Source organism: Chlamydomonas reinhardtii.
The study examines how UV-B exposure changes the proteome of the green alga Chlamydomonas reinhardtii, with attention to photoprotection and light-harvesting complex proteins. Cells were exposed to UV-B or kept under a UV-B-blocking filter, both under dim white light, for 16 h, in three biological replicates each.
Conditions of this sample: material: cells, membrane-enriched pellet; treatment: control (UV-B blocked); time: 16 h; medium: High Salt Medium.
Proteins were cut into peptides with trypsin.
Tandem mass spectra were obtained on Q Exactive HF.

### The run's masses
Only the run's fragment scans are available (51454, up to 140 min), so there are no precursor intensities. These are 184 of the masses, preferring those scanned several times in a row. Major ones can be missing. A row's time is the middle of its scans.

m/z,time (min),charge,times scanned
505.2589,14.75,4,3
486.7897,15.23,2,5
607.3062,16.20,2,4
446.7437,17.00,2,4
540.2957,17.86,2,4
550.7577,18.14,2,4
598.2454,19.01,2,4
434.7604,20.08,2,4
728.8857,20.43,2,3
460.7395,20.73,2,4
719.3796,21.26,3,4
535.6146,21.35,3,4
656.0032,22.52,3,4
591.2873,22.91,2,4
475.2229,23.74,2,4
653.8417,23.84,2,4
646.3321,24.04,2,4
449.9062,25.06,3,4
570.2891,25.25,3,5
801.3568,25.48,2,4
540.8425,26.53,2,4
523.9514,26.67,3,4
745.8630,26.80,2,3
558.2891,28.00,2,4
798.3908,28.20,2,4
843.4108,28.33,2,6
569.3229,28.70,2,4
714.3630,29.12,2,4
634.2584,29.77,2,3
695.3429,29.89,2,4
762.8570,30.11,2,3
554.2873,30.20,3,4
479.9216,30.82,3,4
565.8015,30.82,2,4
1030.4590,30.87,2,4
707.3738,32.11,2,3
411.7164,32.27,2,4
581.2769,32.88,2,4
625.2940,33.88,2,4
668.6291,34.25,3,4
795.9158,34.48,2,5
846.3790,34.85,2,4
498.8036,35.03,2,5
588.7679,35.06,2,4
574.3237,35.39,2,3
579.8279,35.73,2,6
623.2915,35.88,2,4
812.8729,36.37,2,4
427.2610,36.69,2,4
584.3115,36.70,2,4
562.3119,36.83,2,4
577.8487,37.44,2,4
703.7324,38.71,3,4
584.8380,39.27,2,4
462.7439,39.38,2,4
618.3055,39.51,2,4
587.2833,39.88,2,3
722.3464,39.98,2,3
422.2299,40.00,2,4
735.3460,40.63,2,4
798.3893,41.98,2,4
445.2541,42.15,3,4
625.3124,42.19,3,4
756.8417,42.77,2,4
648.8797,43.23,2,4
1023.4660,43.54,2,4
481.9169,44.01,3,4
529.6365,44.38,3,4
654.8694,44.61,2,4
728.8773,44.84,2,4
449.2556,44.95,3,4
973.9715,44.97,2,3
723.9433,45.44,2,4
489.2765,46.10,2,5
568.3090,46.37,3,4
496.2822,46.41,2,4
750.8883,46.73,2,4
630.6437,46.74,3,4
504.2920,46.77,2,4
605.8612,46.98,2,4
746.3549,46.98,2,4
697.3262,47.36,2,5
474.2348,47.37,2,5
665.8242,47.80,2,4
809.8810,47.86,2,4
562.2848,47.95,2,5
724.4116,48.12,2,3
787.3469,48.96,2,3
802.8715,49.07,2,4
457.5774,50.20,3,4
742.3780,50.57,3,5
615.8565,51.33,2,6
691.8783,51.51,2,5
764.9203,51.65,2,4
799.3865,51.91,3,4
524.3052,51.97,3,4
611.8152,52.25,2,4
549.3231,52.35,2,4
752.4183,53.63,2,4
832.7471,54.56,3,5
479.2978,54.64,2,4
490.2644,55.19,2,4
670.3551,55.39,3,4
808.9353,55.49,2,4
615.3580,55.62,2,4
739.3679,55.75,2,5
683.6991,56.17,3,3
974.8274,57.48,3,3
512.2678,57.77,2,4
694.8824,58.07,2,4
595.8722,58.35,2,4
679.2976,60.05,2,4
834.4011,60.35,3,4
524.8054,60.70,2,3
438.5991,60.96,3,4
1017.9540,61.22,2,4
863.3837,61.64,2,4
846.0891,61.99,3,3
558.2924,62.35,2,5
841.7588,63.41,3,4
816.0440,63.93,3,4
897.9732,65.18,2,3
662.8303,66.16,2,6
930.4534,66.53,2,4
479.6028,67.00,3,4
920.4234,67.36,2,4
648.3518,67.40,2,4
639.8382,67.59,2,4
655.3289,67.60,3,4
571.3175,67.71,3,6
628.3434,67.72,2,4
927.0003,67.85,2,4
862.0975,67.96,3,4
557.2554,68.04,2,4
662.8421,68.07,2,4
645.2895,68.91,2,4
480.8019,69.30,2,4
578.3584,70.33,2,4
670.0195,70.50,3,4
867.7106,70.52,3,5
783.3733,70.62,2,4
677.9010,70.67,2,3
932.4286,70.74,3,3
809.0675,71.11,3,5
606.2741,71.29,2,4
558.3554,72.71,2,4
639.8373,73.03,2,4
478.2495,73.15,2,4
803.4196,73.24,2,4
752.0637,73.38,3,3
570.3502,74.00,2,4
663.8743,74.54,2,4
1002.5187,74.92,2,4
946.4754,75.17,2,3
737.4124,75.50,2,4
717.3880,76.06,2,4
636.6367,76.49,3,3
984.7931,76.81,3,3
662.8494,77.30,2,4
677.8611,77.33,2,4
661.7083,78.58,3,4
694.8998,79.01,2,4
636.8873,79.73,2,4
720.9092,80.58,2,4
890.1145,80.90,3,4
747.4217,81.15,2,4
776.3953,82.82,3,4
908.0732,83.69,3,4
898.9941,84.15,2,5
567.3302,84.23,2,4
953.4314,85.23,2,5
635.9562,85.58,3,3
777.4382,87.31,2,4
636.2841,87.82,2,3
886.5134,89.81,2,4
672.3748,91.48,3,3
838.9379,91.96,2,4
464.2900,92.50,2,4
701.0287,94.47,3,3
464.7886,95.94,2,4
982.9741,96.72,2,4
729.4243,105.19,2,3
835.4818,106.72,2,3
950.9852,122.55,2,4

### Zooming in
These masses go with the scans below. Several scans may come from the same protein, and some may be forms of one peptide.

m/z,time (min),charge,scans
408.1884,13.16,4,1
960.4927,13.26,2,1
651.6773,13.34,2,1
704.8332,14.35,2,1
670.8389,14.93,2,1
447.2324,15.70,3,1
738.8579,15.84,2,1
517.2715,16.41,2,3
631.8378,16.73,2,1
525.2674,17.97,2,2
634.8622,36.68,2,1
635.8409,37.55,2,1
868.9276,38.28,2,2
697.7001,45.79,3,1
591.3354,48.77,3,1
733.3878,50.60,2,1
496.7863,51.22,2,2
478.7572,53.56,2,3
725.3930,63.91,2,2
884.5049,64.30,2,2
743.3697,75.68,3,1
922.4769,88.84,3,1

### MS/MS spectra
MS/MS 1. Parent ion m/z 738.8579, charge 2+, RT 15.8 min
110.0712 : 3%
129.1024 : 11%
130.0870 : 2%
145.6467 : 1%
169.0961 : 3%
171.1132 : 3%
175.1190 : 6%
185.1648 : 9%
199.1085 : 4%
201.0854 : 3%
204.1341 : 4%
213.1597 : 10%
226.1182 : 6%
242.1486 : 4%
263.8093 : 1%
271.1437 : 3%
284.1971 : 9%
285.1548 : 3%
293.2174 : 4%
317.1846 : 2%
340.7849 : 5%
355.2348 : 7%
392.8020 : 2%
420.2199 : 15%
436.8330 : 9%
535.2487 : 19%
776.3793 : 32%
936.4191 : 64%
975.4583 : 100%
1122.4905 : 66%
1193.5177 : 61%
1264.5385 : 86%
Labelled peaks: 175.1190 [y_1 +R]; 420.2199 [y_4 +ASS]; 535.2487 [y_5 +D]; 776.3793 [y_8 +GAL]; 936.4191 [y_9 +C(cam)]; 1122.4905 [y_11 +AD]; 1193.5177 [y_12 +A]; 213.1597 [b_2 +IV]; 284.1971 [b_3 +A]; 355.2348 [b_4 +A]; 185.1648 [a_2]; 171.1132 [internal VA]; 242.1486 [internal VAA]
Likeliest peptide: IVAAADC(cam)GALDASSR [firm]
Source protein: Pherophorin domain-containing protein (CHLRE_16g654600v5, A0A2K3CT33)

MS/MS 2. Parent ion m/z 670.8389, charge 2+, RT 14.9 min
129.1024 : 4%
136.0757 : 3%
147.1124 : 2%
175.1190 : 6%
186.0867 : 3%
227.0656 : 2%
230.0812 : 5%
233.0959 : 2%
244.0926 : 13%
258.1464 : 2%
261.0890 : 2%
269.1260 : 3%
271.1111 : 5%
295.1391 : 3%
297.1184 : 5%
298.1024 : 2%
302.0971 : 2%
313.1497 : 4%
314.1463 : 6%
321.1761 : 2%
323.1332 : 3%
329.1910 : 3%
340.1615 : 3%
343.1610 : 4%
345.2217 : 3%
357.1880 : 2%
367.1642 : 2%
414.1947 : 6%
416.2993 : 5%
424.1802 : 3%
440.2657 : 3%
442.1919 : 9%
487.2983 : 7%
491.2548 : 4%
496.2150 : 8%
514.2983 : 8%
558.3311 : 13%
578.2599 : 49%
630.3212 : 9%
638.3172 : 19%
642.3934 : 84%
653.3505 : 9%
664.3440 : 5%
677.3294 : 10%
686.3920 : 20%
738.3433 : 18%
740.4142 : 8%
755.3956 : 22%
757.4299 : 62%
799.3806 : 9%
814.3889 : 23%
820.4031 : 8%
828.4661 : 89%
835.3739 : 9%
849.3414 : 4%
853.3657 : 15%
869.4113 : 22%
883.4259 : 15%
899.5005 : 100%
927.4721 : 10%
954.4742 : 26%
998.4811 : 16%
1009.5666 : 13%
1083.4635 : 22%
Labelled peaks: 147.1124 [y_1 +K]; 321.1761 [y_3 +SS]; 578.2599 [y_5 +PC(cam)]; 677.3294 [y_6 +V]; 814.3889 [y_7 +H]; 927.4721 [y_8 +I]; 244.0926 [b_2 +DQ]; 343.1610 [b_3 +V]; 414.1947 [b_4 +A]; 664.3440 [b_6 +IH]; 129.1024 [y_1-H2O]; 227.0656 [b_2-NH3]
Likeliest peptide: DQVAIHVPC(cam)SSK [good]
Source protein: D-lactate dehydrogenase (cytochrome) (CHLRE_06g288700v5, A8J2E9)

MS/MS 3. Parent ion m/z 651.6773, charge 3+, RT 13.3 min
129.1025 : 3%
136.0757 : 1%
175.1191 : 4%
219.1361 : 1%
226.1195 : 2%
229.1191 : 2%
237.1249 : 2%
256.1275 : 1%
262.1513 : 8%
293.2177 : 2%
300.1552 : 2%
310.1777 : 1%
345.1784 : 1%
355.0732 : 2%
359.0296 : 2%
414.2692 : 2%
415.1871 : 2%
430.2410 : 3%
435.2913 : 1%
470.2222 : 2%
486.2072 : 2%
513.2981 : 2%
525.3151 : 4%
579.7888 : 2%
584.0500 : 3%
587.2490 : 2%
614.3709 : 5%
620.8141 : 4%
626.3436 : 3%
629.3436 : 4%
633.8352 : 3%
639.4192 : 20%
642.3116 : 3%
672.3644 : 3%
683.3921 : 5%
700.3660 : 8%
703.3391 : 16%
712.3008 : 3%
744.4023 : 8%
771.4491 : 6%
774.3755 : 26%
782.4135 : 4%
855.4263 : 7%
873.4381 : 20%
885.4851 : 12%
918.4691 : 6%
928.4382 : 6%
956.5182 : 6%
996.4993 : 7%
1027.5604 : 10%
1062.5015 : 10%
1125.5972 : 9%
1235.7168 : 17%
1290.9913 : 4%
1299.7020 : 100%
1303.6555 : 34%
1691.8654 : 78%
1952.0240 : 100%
Labelled peaks: 175.1191 [y_1 +R]; 262.1513 [y_2 +S]; 928.4382 [y_8]; 513.2981 [b_10^2]; 626.3436 [b_12^2 +PE]; 1691.8654 [b_16]
Likeliest peptide: SRAEVAAIARPEPVEDSR [tentative]
Source protein: Uncharacterized protein (CHLRE_13g562750v5, A0A2K3CZ18), if the peptide is right

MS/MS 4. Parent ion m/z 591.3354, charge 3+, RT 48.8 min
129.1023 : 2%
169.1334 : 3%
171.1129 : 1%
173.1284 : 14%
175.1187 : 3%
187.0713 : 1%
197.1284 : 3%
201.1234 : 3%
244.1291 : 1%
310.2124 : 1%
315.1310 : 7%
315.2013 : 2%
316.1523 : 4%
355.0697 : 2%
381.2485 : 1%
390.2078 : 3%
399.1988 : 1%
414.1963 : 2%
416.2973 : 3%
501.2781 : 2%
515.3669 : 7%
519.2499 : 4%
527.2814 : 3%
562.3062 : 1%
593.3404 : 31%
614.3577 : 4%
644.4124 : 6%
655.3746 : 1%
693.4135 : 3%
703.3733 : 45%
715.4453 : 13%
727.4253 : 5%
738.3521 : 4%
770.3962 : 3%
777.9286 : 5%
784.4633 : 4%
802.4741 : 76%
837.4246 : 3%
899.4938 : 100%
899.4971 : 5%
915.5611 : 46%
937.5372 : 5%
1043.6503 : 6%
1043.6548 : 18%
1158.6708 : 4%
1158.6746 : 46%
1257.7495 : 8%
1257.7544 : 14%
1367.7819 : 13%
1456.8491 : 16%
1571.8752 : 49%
Labelled peaks: 175.1187 [y_1 +R]; 416.2973 [y_3 +LK]; 515.3669 [y_4 +V]; 644.4124 [y_5 +E]; 715.4453 [y_6 +A]; 802.4741 [y_7 +S]; 915.5611 [y_8 +I]; 1043.6548 [y_9 +K]; 1158.6746 [y_10 +D]; 1257.7544 [y_11 +V]; 693.4135 [y_12^2 +Q]; 1456.8491 [y_13 +A]; 1571.8752 [y_14 +D]; 201.1234 [b_2 +SL]; 316.1523 [b_3 +D]; 784.4633 [y_7-H2O]; 777.9286 [y_14-NH3^2]; 173.1284 [a_2]; 187.0713 [internal DA]; 244.1291 [internal DK]; 315.1310 [internal DAQ]; 414.1963 [internal DAQV]
Likeliest peptide: SLDAQVDKISAEVLKR [firm]
Source protein: ATP synthase subunit b', chloroplastic (ATPF2, A8J785)
Probable second peptide in the scan: GLIPVLAEGSAR, 2+, precursor 591.84. Ions: 171.1129 [b_2]; 381.2485 [b_4]; 390.2078 [y_4]; 519.2499 [y_5]; 703.3733 [y_7]; 899.4938 [y_9]; 937.5372 [b_10]

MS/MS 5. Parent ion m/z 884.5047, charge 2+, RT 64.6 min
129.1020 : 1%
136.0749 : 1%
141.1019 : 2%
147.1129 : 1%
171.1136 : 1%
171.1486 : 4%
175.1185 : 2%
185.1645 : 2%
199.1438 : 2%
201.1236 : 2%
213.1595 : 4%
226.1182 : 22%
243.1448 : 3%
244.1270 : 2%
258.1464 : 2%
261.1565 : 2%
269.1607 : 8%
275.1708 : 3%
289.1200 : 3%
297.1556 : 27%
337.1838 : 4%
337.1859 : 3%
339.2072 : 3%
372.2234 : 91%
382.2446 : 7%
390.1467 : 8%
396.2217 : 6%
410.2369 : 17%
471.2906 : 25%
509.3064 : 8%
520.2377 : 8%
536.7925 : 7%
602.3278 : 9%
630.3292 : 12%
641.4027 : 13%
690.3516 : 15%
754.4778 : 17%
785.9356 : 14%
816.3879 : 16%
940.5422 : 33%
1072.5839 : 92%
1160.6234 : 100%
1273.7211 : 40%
Labelled peaks: 147.1129 [y_1 +K]; 275.1708 [y_2 +Q]; 372.2234 [y_3 +P]; 471.2906 [y_4 +V]; 641.4027 [y_6 +GI]; 754.4778 [y_7 +L]; 940.5422 [y_9 +AD]; 1160.6234 [y_11 +GY]; 1273.7211 [y_12 +L]; 199.1438 [b_2 +VV]; 129.1020 [y_1-H2O]; 258.1464 [y_2-NH3]; 171.1486 [a_2]; 171.1136 [internal LG]; 185.1645 [internal IV-CO]; 213.1595 [internal IV]; 226.1182 [internal PQ]; 297.1556 [internal PAGA]; 410.2369 [internal PAGAL]; 136.0749 [imm(Y)]
Likeliest peptide: VVPAGALGYADLGIVPQK [firm]
Source protein: Putative NADH:ubiquinone oxidoreductase 39 kDa subunit (CHLRE_10g434450v5, Q6V506)

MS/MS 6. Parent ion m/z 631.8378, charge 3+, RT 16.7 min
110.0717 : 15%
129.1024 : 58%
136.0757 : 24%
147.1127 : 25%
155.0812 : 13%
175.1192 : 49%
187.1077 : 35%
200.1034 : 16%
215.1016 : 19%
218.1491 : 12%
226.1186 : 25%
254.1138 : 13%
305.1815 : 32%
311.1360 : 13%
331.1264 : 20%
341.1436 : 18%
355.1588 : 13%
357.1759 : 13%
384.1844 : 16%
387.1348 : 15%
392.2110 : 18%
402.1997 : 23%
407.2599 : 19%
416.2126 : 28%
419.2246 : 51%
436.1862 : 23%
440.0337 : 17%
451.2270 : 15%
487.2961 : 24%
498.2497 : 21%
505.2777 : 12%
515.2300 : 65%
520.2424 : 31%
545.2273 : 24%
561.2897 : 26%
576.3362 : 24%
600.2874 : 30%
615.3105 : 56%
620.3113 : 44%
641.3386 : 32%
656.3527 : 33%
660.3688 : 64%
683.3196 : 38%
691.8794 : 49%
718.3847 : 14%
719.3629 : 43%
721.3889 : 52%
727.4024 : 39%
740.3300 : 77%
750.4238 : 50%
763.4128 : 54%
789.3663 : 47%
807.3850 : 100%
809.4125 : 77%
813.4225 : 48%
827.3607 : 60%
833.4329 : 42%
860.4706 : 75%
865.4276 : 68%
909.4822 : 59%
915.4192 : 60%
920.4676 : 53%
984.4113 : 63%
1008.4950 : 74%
Labelled peaks: none made
Likeliest peptide: no confident match
Part of the spectrum fits: DVESAADLASASK, 2+, precursor 632.31. Ions: 147.1127 [y_1]; 215.1016 [b_2]; 305.1815 [y_3]; 392.2110 [y_4]; 576.3362 [y_6]; 833.4329 [y_9]; 920.4676 [y_10]

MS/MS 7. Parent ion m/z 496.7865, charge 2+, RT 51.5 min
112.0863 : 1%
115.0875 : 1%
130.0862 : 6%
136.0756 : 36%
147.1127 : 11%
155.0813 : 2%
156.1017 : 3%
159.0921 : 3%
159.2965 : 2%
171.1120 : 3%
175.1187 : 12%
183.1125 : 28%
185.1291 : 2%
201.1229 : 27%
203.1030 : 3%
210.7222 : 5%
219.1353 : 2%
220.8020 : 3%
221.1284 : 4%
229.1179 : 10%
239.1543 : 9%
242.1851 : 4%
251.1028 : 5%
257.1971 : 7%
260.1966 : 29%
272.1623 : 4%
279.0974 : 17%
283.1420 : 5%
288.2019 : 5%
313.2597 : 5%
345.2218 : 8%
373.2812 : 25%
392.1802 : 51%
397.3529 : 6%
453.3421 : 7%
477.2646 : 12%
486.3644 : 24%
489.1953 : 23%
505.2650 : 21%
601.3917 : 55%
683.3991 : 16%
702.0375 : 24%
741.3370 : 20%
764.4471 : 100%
Labelled peaks: 147.1127 [y_1 +K]; 260.1966 [y_2 +L]; 373.2812 [y_3 +L]; 486.3644 [y_4 +L]; 601.3917 [y_5 +D]; 764.4471 [y_6 +Y]; 229.1179 [b_2 +EV]; 392.1802 [b_3 +Y]; 130.0862 [y_1-NH3]; 242.1851 [y_2-H2O]; 489.1953 [b_4-H2O]; 201.1229 [a_2]; 251.1028 [internal YD-CO]; 279.0974 [internal YD]; 505.2650 [internal YDLL]; 136.0756 [imm(Y)]
Likeliest peptide: EVYDLLLK [firm]
Source protein: Putative NADH:ubiquinone oxidoreductase 39 kDa subunit (CHLRE_10g434450v5, Q6V506)

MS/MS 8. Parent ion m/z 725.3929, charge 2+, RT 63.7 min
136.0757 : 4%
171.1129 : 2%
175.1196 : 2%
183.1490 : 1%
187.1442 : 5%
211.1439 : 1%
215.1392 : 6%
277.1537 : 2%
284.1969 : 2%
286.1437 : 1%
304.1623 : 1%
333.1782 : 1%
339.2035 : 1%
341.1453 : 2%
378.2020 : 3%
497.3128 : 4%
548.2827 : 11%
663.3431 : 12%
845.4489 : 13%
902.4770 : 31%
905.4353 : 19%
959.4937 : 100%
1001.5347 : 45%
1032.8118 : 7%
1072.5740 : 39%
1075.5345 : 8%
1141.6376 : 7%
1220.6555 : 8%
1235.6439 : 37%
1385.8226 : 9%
Labelled peaks: 175.1196 [y_1 +R]; 845.4489 [y_7]; 902.4770 [y_8 +G]; 959.4937 [y_9 +G]; 1072.5740 [y_10 +L]; 1235.6439 [y_11 +Y]; 215.1392 [b_2 +TL]; 378.2020 [b_3 +Y]; 187.1442 [a_2]; 171.1129 [internal LG]; 277.1537 [internal LY]; 341.1453 [internal GGPE]; 136.0757 [imm(Y)]
Likeliest peptide: TLYLGGPEVLTMR [firm]
Source protein: Putative NADH:ubiquinone oxidoreductase 39 kDa subunit (CHLRE_10g434450v5, Q6V506)

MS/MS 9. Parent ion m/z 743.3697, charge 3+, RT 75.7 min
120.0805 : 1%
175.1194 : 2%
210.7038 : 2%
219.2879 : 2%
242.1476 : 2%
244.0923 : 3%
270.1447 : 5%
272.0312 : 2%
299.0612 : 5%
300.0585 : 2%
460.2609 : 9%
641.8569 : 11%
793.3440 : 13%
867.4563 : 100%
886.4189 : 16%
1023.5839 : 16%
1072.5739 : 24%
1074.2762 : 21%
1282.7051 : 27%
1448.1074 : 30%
Labelled peaks: none made
Likeliest peptide: unassigned

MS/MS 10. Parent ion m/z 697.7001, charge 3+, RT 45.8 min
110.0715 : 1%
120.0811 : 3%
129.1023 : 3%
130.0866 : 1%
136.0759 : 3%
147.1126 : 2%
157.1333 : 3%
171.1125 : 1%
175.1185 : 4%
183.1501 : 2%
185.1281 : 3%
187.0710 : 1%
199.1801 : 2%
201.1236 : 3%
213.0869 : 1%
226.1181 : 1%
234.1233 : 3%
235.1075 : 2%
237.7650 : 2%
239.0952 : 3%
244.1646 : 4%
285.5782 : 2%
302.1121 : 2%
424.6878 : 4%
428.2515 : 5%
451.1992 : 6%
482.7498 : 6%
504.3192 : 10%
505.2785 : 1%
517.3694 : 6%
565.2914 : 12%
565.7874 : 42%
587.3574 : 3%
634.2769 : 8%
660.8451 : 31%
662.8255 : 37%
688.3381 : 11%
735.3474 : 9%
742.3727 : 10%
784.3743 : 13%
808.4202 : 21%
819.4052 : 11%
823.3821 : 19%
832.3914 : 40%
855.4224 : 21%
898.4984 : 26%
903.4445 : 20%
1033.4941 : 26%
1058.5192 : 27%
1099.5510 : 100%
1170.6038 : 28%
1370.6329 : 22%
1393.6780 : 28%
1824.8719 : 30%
Labelled peaks: 175.1185 [y_1 +R]; 735.3474 [y_6]; 832.3914 [y_7 +P]; 903.4445 [y_8 +A]; 1099.5510 [y_10 +PV]; 1170.6038 [y_11 +A]; 185.1281 [b_2 +LA]; 157.1333 [a_2]; 244.1646 [a_3]; 110.0715 [imm(H)]
Likeliest peptide: LASGGLWVHAPVAPTAEC(cam)VR [good]
Source protein: Uncharacterized protein (CHLRE_13g562750v5, A0A2K3CZ18)

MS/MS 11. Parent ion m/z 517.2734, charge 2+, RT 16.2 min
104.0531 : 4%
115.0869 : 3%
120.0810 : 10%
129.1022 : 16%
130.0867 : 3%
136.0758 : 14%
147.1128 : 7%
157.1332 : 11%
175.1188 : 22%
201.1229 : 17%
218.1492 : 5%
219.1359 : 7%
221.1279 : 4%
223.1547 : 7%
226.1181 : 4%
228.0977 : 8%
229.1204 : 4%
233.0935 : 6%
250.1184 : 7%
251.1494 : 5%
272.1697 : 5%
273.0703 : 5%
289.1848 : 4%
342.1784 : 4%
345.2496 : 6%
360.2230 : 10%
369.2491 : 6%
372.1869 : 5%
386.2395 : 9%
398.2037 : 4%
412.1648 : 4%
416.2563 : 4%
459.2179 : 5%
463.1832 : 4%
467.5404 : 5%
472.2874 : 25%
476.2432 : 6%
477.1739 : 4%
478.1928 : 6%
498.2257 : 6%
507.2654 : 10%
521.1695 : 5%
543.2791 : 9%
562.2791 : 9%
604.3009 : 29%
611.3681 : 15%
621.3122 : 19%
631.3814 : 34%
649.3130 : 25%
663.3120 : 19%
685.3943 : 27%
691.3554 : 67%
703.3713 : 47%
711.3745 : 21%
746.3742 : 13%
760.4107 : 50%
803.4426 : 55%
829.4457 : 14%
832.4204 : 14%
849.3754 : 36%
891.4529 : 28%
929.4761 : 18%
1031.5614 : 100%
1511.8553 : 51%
Labelled peaks: 147.1128 [y_1 +K]; 218.1492 [y_2 +A]; 289.1848 [y_3 +A]; 360.2230 [y_4 +A]; 631.3814 [y_7 +SAL]; 760.4107 [y_8 +E]; 891.4529 [y_9 +M]; 129.1022 [y_1-H2O]; 130.0867 [y_1-NH3]; 201.1229 [y_2-NH3]; 115.0869 [a_2]; 104.0531 [imm(M)]
Likeliest peptide: AAMESALAAAK [firm]
Source protein: hexokinase (CHLRE_02g117500v5, A8JGU7)

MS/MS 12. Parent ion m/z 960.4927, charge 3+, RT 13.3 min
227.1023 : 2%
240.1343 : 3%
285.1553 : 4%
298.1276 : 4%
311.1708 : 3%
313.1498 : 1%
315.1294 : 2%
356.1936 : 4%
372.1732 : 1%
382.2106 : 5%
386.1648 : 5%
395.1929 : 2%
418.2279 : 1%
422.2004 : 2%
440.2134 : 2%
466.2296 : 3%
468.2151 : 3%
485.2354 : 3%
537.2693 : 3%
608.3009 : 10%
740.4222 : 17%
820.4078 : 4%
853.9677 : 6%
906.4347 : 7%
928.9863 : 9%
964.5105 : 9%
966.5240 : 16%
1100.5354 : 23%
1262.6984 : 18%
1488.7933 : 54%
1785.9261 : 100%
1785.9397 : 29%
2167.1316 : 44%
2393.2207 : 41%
Labelled peaks: none made
Likeliest peptide: not identified

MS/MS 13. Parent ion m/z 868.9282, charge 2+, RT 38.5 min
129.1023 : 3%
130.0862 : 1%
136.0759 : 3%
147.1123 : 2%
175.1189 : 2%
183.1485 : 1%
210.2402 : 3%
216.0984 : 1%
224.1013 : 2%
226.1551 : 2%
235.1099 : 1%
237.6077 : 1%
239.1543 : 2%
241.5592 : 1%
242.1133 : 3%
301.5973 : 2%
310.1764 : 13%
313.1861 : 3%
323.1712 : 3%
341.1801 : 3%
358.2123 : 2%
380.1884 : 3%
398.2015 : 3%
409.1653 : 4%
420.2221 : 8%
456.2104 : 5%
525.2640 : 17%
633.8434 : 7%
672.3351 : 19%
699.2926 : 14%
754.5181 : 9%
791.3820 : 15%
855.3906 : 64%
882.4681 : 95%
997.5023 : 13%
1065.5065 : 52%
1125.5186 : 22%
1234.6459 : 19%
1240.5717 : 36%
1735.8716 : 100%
Labelled peaks: none made
Likeliest peptide: none found

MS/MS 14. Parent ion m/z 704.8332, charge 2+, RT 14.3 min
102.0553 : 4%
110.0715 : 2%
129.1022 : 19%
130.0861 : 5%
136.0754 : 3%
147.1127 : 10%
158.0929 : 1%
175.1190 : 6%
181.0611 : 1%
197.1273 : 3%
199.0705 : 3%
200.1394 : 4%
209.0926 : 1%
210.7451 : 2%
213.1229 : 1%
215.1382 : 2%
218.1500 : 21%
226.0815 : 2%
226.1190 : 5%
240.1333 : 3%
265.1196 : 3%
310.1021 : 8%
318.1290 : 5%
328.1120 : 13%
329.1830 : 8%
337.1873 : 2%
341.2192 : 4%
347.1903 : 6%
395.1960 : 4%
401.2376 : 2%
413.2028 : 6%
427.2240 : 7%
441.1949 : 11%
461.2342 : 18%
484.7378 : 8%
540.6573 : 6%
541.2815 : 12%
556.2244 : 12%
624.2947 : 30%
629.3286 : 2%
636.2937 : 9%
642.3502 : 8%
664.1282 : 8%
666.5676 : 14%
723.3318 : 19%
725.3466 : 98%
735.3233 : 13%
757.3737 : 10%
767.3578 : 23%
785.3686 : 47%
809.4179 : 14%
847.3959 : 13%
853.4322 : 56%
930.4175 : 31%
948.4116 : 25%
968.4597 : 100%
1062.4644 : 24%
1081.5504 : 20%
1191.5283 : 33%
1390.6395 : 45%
Labelled peaks: 147.1127 [y_1 +K]; 218.1500 [y_2 +A]; 347.1903 [y_3 +E]; 461.2342 [y_4 +N]; 624.2947 [y_5 +Y]; 725.3466 [y_6 +T]; 853.4322 [y_7 +K]; 427.2240 [y_7^2]; 968.4597 [y_8 +D]; 484.7378 [y_8^2]; 1081.5504 [y_9 +L]; 541.2815 [y_9^2]; 199.0705 [b_2 +(pyro)-QS]; 328.1120 [b_3 +E]; 441.1949 [b_4 +L]; 556.2244 [b_5 +D]; 785.3686 [b_7 +KT]; 1062.4644 [b_9 +YN]; 1191.5283 [b_10 +E]; 129.1022 [y_1-H2O]; 130.0861 [y_1-NH3]; 200.1394 [y_2-H2O]; 329.1830 [y_3-H2O]; 181.0611 [b_2-H2O]; 310.1021 [b_3-H2O]; 767.3578 [b_7-H2O]; 930.4175 [b_8-H2O]; 413.2028 [a_4]; 757.3737 [a_7]; 265.1196 [internal TY]; 102.0553 [imm(E)]; 136.0754 [imm(Y)]
Likeliest peptide: (pyro)-QSELDKTYNEAK [firm]
Source protein: ATP synthase subunit b', chloroplastic (ATPF2, A8J785)

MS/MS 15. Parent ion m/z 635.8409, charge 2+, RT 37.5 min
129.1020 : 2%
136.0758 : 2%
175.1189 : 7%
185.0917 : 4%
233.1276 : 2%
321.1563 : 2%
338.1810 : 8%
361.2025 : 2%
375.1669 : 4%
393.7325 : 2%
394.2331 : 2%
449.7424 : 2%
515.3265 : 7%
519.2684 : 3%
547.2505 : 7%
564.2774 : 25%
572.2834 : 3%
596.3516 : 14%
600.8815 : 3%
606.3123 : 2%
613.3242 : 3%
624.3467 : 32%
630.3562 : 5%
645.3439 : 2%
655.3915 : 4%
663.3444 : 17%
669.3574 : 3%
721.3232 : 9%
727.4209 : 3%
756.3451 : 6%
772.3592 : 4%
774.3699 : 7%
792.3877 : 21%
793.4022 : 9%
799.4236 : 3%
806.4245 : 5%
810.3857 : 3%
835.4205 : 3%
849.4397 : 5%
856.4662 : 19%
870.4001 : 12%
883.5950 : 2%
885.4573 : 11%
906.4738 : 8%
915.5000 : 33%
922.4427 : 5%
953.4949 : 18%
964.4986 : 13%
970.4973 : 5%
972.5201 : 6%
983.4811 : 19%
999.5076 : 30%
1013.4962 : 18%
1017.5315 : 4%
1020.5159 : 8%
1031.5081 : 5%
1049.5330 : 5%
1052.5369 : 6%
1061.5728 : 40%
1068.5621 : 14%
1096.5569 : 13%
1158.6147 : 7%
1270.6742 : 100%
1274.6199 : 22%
Labelled peaks: 175.1189 [y_1 +R]; 515.3265 [y_4 +NLI]; 630.3562 [y_5 +D]; 393.7325 [y_6^2 +R]; 915.5000 [y_7 +E]; 756.3451 [b_6]; 870.4001 [b_7 +N]; 983.4811 [b_8 +L]; 1096.5569 [b_9 +I]; 613.3242 [y_5-NH3]; 449.7424 [y_7-NH3^2]; 1013.4962 [y_8-NH3]; 1068.5621 [a_9]; 1270.6742 [parent]
Likeliest peptide: (fo)-VLDERDNLIR [good]
Source protein: ATP synthase subunit b', chloroplastic (ATPF2, A8J785)

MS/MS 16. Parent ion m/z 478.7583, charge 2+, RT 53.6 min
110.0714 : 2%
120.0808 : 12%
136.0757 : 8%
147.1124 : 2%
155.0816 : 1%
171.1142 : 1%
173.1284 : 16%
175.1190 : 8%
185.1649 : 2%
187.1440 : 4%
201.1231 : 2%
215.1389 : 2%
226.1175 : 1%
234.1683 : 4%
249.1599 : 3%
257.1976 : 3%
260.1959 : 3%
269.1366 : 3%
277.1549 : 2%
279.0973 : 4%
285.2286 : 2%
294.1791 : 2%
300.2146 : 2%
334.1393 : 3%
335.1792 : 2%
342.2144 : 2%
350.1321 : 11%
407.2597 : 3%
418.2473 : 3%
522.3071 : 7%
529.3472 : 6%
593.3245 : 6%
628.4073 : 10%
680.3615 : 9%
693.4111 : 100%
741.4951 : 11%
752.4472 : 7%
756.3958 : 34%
Labelled peaks: 147.1124 [y_1 +K]; 260.1959 [y_2 +L]; 407.2597 [y_3 +F]; 593.3245 [y_5 +DA]; 756.3958 [y_6 +Y]; 201.1231 [b_2 +SL]; 173.1284 [a_2]; 334.1393 [internal DAF]; 350.1321 [internal YDA]; 120.0808 [imm(F)]; 136.0757 [imm(Y)]
Likeliest peptide: SLYDAFLK [firm]
Source protein: GDT1 family protein (CHLRE_17g731300v5, A8JFF7)

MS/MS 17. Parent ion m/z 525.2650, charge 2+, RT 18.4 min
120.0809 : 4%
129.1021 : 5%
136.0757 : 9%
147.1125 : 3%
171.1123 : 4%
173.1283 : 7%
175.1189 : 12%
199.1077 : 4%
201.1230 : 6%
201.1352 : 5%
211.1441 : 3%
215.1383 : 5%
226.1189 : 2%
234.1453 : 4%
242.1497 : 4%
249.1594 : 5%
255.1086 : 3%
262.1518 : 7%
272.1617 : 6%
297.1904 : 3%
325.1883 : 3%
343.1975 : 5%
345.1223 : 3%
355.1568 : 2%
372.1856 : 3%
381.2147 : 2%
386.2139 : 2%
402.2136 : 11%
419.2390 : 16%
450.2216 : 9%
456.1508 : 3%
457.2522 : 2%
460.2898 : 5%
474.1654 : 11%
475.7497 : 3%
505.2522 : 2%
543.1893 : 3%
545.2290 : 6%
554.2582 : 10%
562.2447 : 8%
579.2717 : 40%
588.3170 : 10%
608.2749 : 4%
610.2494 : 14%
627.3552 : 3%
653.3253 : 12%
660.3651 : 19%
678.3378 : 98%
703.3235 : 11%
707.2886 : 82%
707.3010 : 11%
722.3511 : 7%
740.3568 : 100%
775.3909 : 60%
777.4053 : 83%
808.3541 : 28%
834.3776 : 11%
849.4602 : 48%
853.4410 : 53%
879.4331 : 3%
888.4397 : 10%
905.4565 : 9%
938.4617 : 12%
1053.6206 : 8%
Labelled peaks: 175.1189 [y_1 +R]; 419.2390 [y_3 +PF]; 579.2717 [y_4 +C(cam)]; 678.3378 [y_5 +V]; 777.4053 [y_6 +V]; 905.4565 [y_7 +Q]; 372.1856 [b_4]; 402.2136 [y_3-NH3]; 562.2447 [y_4-NH3]; 888.4397 [y_7-NH3]; 255.1086 [b_3-H2O]; 355.1568 [b_4-NH3]; 120.0809 [imm(F)]
Likeliest peptide: GSQVVC(cam)PFR [firm]
Source protein: Putative NADH:ubiquinone oxidoreductase 39 kDa subunit (CHLRE_10g434450v5, Q6V506)

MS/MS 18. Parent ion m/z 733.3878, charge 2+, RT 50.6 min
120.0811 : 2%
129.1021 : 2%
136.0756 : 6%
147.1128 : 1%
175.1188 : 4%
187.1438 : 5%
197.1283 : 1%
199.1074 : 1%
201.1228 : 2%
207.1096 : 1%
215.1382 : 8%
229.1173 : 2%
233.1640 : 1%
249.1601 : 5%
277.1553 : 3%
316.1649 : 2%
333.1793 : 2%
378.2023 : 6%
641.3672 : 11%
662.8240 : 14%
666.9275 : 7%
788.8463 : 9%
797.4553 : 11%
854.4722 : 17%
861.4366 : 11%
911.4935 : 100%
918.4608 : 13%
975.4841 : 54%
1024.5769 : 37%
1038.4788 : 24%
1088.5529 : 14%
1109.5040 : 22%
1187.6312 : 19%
Relative to scan 8, the neutral mass is about 15.99 Da heavier. Shared peaks include scan 8's b_2, b_3 and y_1. Shifted by that mass: that scan's y_7 to 861.4366, y_8 to 918.4608, y_9 to 975.4841, y_10 to 1088.5529.
Labelled peaks: 175.1188 [y_1 +R]; 861.4366 [y_7]; 918.4608 [y_8 +G]; 975.4841 [y_9 +G]; 1088.5529 [y_10 +L]; 215.1382 [b_2 +TL]; 378.2023 [b_3 +Y]; 854.4722 [y_8-CH4SO]; 911.4935 [y_9-CH4SO]; 1024.5769 [y_10-CH4SO]; 1187.6312 [y_11-CH4SO]; 197.1283 [b_2-H2O]; 187.1438 [a_2]; 136.0756 [imm(Y)]
Likeliest peptide: TLYLGGPEVLTM(ox)R [firm]
Source protein: Putative NADH:ubiquinone oxidoreductase 39 kDa subunit (CHLRE_10g434450v5, Q6V506)

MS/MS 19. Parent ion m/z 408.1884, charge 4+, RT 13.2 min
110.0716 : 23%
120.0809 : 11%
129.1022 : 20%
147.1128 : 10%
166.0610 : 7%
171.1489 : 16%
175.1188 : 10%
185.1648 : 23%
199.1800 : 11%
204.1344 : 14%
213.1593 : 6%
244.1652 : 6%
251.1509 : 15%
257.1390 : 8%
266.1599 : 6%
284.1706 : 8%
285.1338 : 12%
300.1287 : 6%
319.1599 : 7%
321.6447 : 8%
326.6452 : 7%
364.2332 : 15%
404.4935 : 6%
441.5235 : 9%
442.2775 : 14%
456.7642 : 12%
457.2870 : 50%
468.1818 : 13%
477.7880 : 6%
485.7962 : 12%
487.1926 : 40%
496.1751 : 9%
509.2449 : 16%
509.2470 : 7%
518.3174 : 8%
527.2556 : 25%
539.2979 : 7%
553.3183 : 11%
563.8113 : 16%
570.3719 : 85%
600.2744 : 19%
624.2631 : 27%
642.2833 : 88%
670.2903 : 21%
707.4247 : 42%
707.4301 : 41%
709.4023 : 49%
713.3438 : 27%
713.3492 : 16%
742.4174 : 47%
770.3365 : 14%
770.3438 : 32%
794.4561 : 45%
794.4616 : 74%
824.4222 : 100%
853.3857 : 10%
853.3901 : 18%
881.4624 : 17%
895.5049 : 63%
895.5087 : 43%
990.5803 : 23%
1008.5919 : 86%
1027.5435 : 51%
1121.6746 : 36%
Labelled peaks: 147.1128 [y_1 +K]; 284.1706 [y_2 +H]; 527.2556 [y_4 +EN]; 642.2833 [y_5 +D]; 321.6447 [y_5^2]; 770.3438 [y_7 +GA]; 364.2332 [b_3 +LIH]; 129.1022 [y_1-H2O]; 266.1599 [y_2-H2O]; 509.2470 [y_4-H2O]; 199.1800 [a_2]; 110.0716 [imm(H)]; 120.0809 [imm(F)]
Likeliest peptide: LIHFSDM(ox)GADENHK [firm]
Source protein: Putative NADH:ubiquinone oxidoreductase 39 kDa subunit (CHLRE_10g434450v5, Q6V506)
Probable second peptide in the scan: VLLTSHLGRPK, 3+, precursor 407.59. Ions: 213.1593 [b_2]; 244.1652 [y_2]; 457.2870 [y_4]; 570.3719 [y_5]; 707.4301 [y_6]; 794.4616 [y_7]; 895.5087 [y_8]; 1008.5919 [y_9]; 1121.6746 [y_10]

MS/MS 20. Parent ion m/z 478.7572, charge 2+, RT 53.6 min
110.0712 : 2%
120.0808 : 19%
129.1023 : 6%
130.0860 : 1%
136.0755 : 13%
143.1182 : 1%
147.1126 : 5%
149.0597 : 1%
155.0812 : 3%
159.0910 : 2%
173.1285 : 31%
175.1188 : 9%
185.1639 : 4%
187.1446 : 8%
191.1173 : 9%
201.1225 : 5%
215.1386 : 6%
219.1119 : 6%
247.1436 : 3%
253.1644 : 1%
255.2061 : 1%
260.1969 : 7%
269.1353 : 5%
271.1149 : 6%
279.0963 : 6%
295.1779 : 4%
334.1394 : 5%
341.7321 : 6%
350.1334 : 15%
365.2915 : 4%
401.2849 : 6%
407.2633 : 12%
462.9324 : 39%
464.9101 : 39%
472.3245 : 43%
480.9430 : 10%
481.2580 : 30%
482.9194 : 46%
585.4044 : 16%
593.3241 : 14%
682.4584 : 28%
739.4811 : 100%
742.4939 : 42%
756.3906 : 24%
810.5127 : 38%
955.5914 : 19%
Same precursor as scan 16 and at about the same time. Recurring here: scan 16's b_2, y_1, y_2, y_3, y_5 and y_6.
Labelled peaks: 147.1126 [y_1 +K]; 260.1969 [y_2 +L]; 407.2633 [y_3 +F]; 593.3241 [y_5 +DA]; 756.3906 [y_6 +Y]; 201.1225 [b_2 +SL]; 129.1023 [y_1-H2O]; 130.0860 [y_1-NH3]; 173.1285 [a_2]; 120.0808 [imm(F)]; 136.0755 [imm(Y)]
Likeliest peptide: SLYDAFLK [firm]
Source protein: GDT1 family protein (CHLRE_17g731300v5, A8JFF7)
Probable second peptide in the scan: FAGPIAILR, 2+, precursor 479.30. Ions: 175.1188 [y_1]; 219.1119 [b_2]; 401.2849 [y_3]; 472.3245 [y_4]; 585.4044 [y_5]; 682.4584 [y_6]; 739.4811 [y_7]; 810.5127 [y_8]

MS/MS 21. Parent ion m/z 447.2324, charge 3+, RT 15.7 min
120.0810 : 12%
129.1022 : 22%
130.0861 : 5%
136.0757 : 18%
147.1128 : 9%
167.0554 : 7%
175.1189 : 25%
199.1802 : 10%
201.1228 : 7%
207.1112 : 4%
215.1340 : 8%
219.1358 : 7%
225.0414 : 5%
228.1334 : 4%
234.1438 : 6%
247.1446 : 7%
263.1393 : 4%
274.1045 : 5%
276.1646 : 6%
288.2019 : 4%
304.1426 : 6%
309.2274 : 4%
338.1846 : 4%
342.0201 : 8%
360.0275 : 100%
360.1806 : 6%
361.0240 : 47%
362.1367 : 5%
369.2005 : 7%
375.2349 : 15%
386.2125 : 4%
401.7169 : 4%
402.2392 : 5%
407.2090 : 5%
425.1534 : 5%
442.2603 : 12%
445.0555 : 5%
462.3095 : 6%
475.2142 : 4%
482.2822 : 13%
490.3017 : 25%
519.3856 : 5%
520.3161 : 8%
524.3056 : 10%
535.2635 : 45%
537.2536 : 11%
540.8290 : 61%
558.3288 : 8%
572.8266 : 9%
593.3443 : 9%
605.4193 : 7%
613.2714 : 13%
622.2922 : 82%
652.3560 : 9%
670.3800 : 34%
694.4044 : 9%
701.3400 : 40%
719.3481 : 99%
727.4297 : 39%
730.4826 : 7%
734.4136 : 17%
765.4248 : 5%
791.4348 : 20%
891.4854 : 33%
Labelled peaks: 175.1189 [y_1 +R]; 276.1646 [y_2 +T]; 375.2349 [y_3 +V]; 535.2635 [y_4 +C(cam)]; 622.2922 [y_5 +S]; 719.3481 [y_6 +P]; 360.1806 [y_6^2]; 490.3017 [b_4]; 701.3400 [y_6-H2O]; 309.2274 [b_3-H2O]; 462.3095 [a_4]; 136.0757 [imm(Y)]
Likeliest peptide: KVVYMPSC(cam)VTR [firm]
Source protein: D-lactate dehydrogenase (cytochrome) (CHLRE_06g288700v5, A8J2E9)

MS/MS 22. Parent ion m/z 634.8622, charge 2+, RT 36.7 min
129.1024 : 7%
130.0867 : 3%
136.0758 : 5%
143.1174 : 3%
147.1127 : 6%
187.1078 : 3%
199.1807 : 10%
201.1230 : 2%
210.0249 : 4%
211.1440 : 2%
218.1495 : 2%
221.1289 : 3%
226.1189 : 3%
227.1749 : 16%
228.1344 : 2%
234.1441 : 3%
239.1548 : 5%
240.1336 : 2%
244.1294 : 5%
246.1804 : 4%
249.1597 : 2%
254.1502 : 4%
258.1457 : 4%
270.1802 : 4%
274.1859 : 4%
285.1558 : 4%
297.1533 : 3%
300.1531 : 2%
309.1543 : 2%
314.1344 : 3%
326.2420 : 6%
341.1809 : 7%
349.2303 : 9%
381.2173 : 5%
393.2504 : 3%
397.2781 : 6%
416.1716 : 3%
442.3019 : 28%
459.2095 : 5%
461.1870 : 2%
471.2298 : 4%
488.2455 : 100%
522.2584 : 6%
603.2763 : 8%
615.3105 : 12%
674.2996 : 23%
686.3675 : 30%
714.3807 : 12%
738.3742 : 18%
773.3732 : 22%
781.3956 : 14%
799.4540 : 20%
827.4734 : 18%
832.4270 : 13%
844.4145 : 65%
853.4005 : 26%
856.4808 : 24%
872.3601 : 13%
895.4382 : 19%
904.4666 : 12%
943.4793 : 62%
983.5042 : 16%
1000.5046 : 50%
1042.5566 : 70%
Labelled peaks: 488.2455 [y_4]; 603.2763 [y_5 +D]; 674.2996 [y_6 +A]; 773.3732 [y_7 +V]; 844.4145 [y_8 +A]; 943.4793 [y_9 +V]; 1042.5566 [y_10 +V]; 227.1749 [b_2 +LL]; 326.2420 [b_3 +V]; 199.1807 [a_2]; 270.1802 [internal VVA]; 314.1344 [internal PSE]
Likeliest peptide: LLVVAVADPSER [firm]
Source protein: Serine/threonine-protein kinase TOR (CHLRE_09g400553v5, A0A2K3DEZ8)

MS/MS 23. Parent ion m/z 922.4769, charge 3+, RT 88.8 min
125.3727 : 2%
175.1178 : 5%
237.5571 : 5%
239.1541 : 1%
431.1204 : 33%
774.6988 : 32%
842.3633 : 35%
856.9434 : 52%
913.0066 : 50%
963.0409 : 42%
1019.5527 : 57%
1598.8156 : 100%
Labelled peaks: 175.1178 [y_1 +R]; 1598.8156 [y_13]; 913.0066 [y_15^2 +LL]; 431.1204 [b_4]; 842.3633 [b_8]
Likeliest peptide: (pyro)-QM(ox)GDLGQIVLLPELDIRNDDDIKR [tentative]
Source protein: Putative NADH:ubiquinone oxidoreductase 39 kDa subunit (CHLRE_10g434450v5, Q6V506), if the peptide is right

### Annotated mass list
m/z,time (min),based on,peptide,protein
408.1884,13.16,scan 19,LIHFSDM(ox)GADENHK,Putative NADH:ubiquinone oxidoreductase 39 kDa subunit (Q6V506)
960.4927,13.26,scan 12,unassigned,-
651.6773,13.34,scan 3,SRAEVAAIARPEPVEDSR (uncertain),"Uncharacterized protein (A0A2K3CZ18), if the peptide is right"
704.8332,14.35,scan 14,(pyro)-QSELDKTYNEAK,ATPF2
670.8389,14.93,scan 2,DQVAIHVPC(cam)SSK,D-lactate dehydrogenase (cytochrome) (A8J2E9)
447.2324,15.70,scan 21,KVVYMPSC(cam)VTR,D-lactate dehydrogenase (cytochrome) (A8J2E9)
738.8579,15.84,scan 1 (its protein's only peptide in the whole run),IVAAADC(cam)GALDASSR,Pherophorin domain-containing protein (A0A2K3CT33) (rests on one peptide)
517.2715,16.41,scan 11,AAMESALAAAK,hexokinase (A8JGU7)
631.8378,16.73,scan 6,unassigned,-
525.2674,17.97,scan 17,GSQVVC(cam)PFR,Putative NADH:ubiquinone oxidoreductase 39 kDa subunit (Q6V506)
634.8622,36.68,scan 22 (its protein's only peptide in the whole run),LLVVAVADPSER,Serine/threonine-protein kinase TOR (A0A2K3DEZ8) (rests on one peptide)
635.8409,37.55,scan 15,(fo)-VLDERDNLIR,ATPF2
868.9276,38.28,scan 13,unassigned,-
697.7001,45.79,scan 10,LASGGLWVHAPVAPTAEC(cam)VR,Uncharacterized protein (A0A2K3CZ18)
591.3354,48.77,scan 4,SLDAQVDKISAEVLKR,ATPF2
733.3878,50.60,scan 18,TLYLGGPEVLTM(ox)R,Putative NADH:ubiquinone oxidoreductase 39 kDa subunit (Q6V506)
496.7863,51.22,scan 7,EVYDLLLK,Putative NADH:ubiquinone oxidoreductase 39 kDa subunit (Q6V506)
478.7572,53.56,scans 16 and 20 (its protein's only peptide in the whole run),SLYDAFLK,GDT1 family protein (A8JFF7) (rests on one peptide)
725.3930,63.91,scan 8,TLYLGGPEVLTMR,Putative NADH:ubiquinone oxidoreductase 39 kDa subunit (Q6V506)
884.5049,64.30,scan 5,VVPAGALGYADLGIVPQK,Putative NADH:ubiquinone oxidoreductase 39 kDa subunit (Q6V506)
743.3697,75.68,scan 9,unassigned,-
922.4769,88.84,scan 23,(pyro)-QM(ox)GDLGQIVLLPELDIRNDDDIKR (uncertain),"Putative NADH:ubiquinone oxidoreductase 39 kDa subunit (Q6V506), if the peptide is right"

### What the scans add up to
- Scans 2 and 21: 2 peptides of D-lactate dehydrogenase (cytochrome) (CHLRE_06g288700v5, A8J2E9). These scans cover residues 854-864 and 985-996 of its 1095 residues.
- Scans 4, 14 and 15: 3 peptides of ATP synthase subunit b', chloroplastic (ATPF2, A8J785). These scans cover residues 99-108, 151-162 and 186-201 of its 209 residues.
- Scans 5, 7, 8, 17, 18 and 19: 5 peptides of Putative NADH:ubiquinone oxidoreductase 39 kDa subunit (CHLRE_10g434450v5, Q6V506). These scans cover residues 77-85, 166-179, 264-284 and 338-355 of its 397 residues. Scan 23 may belong here too.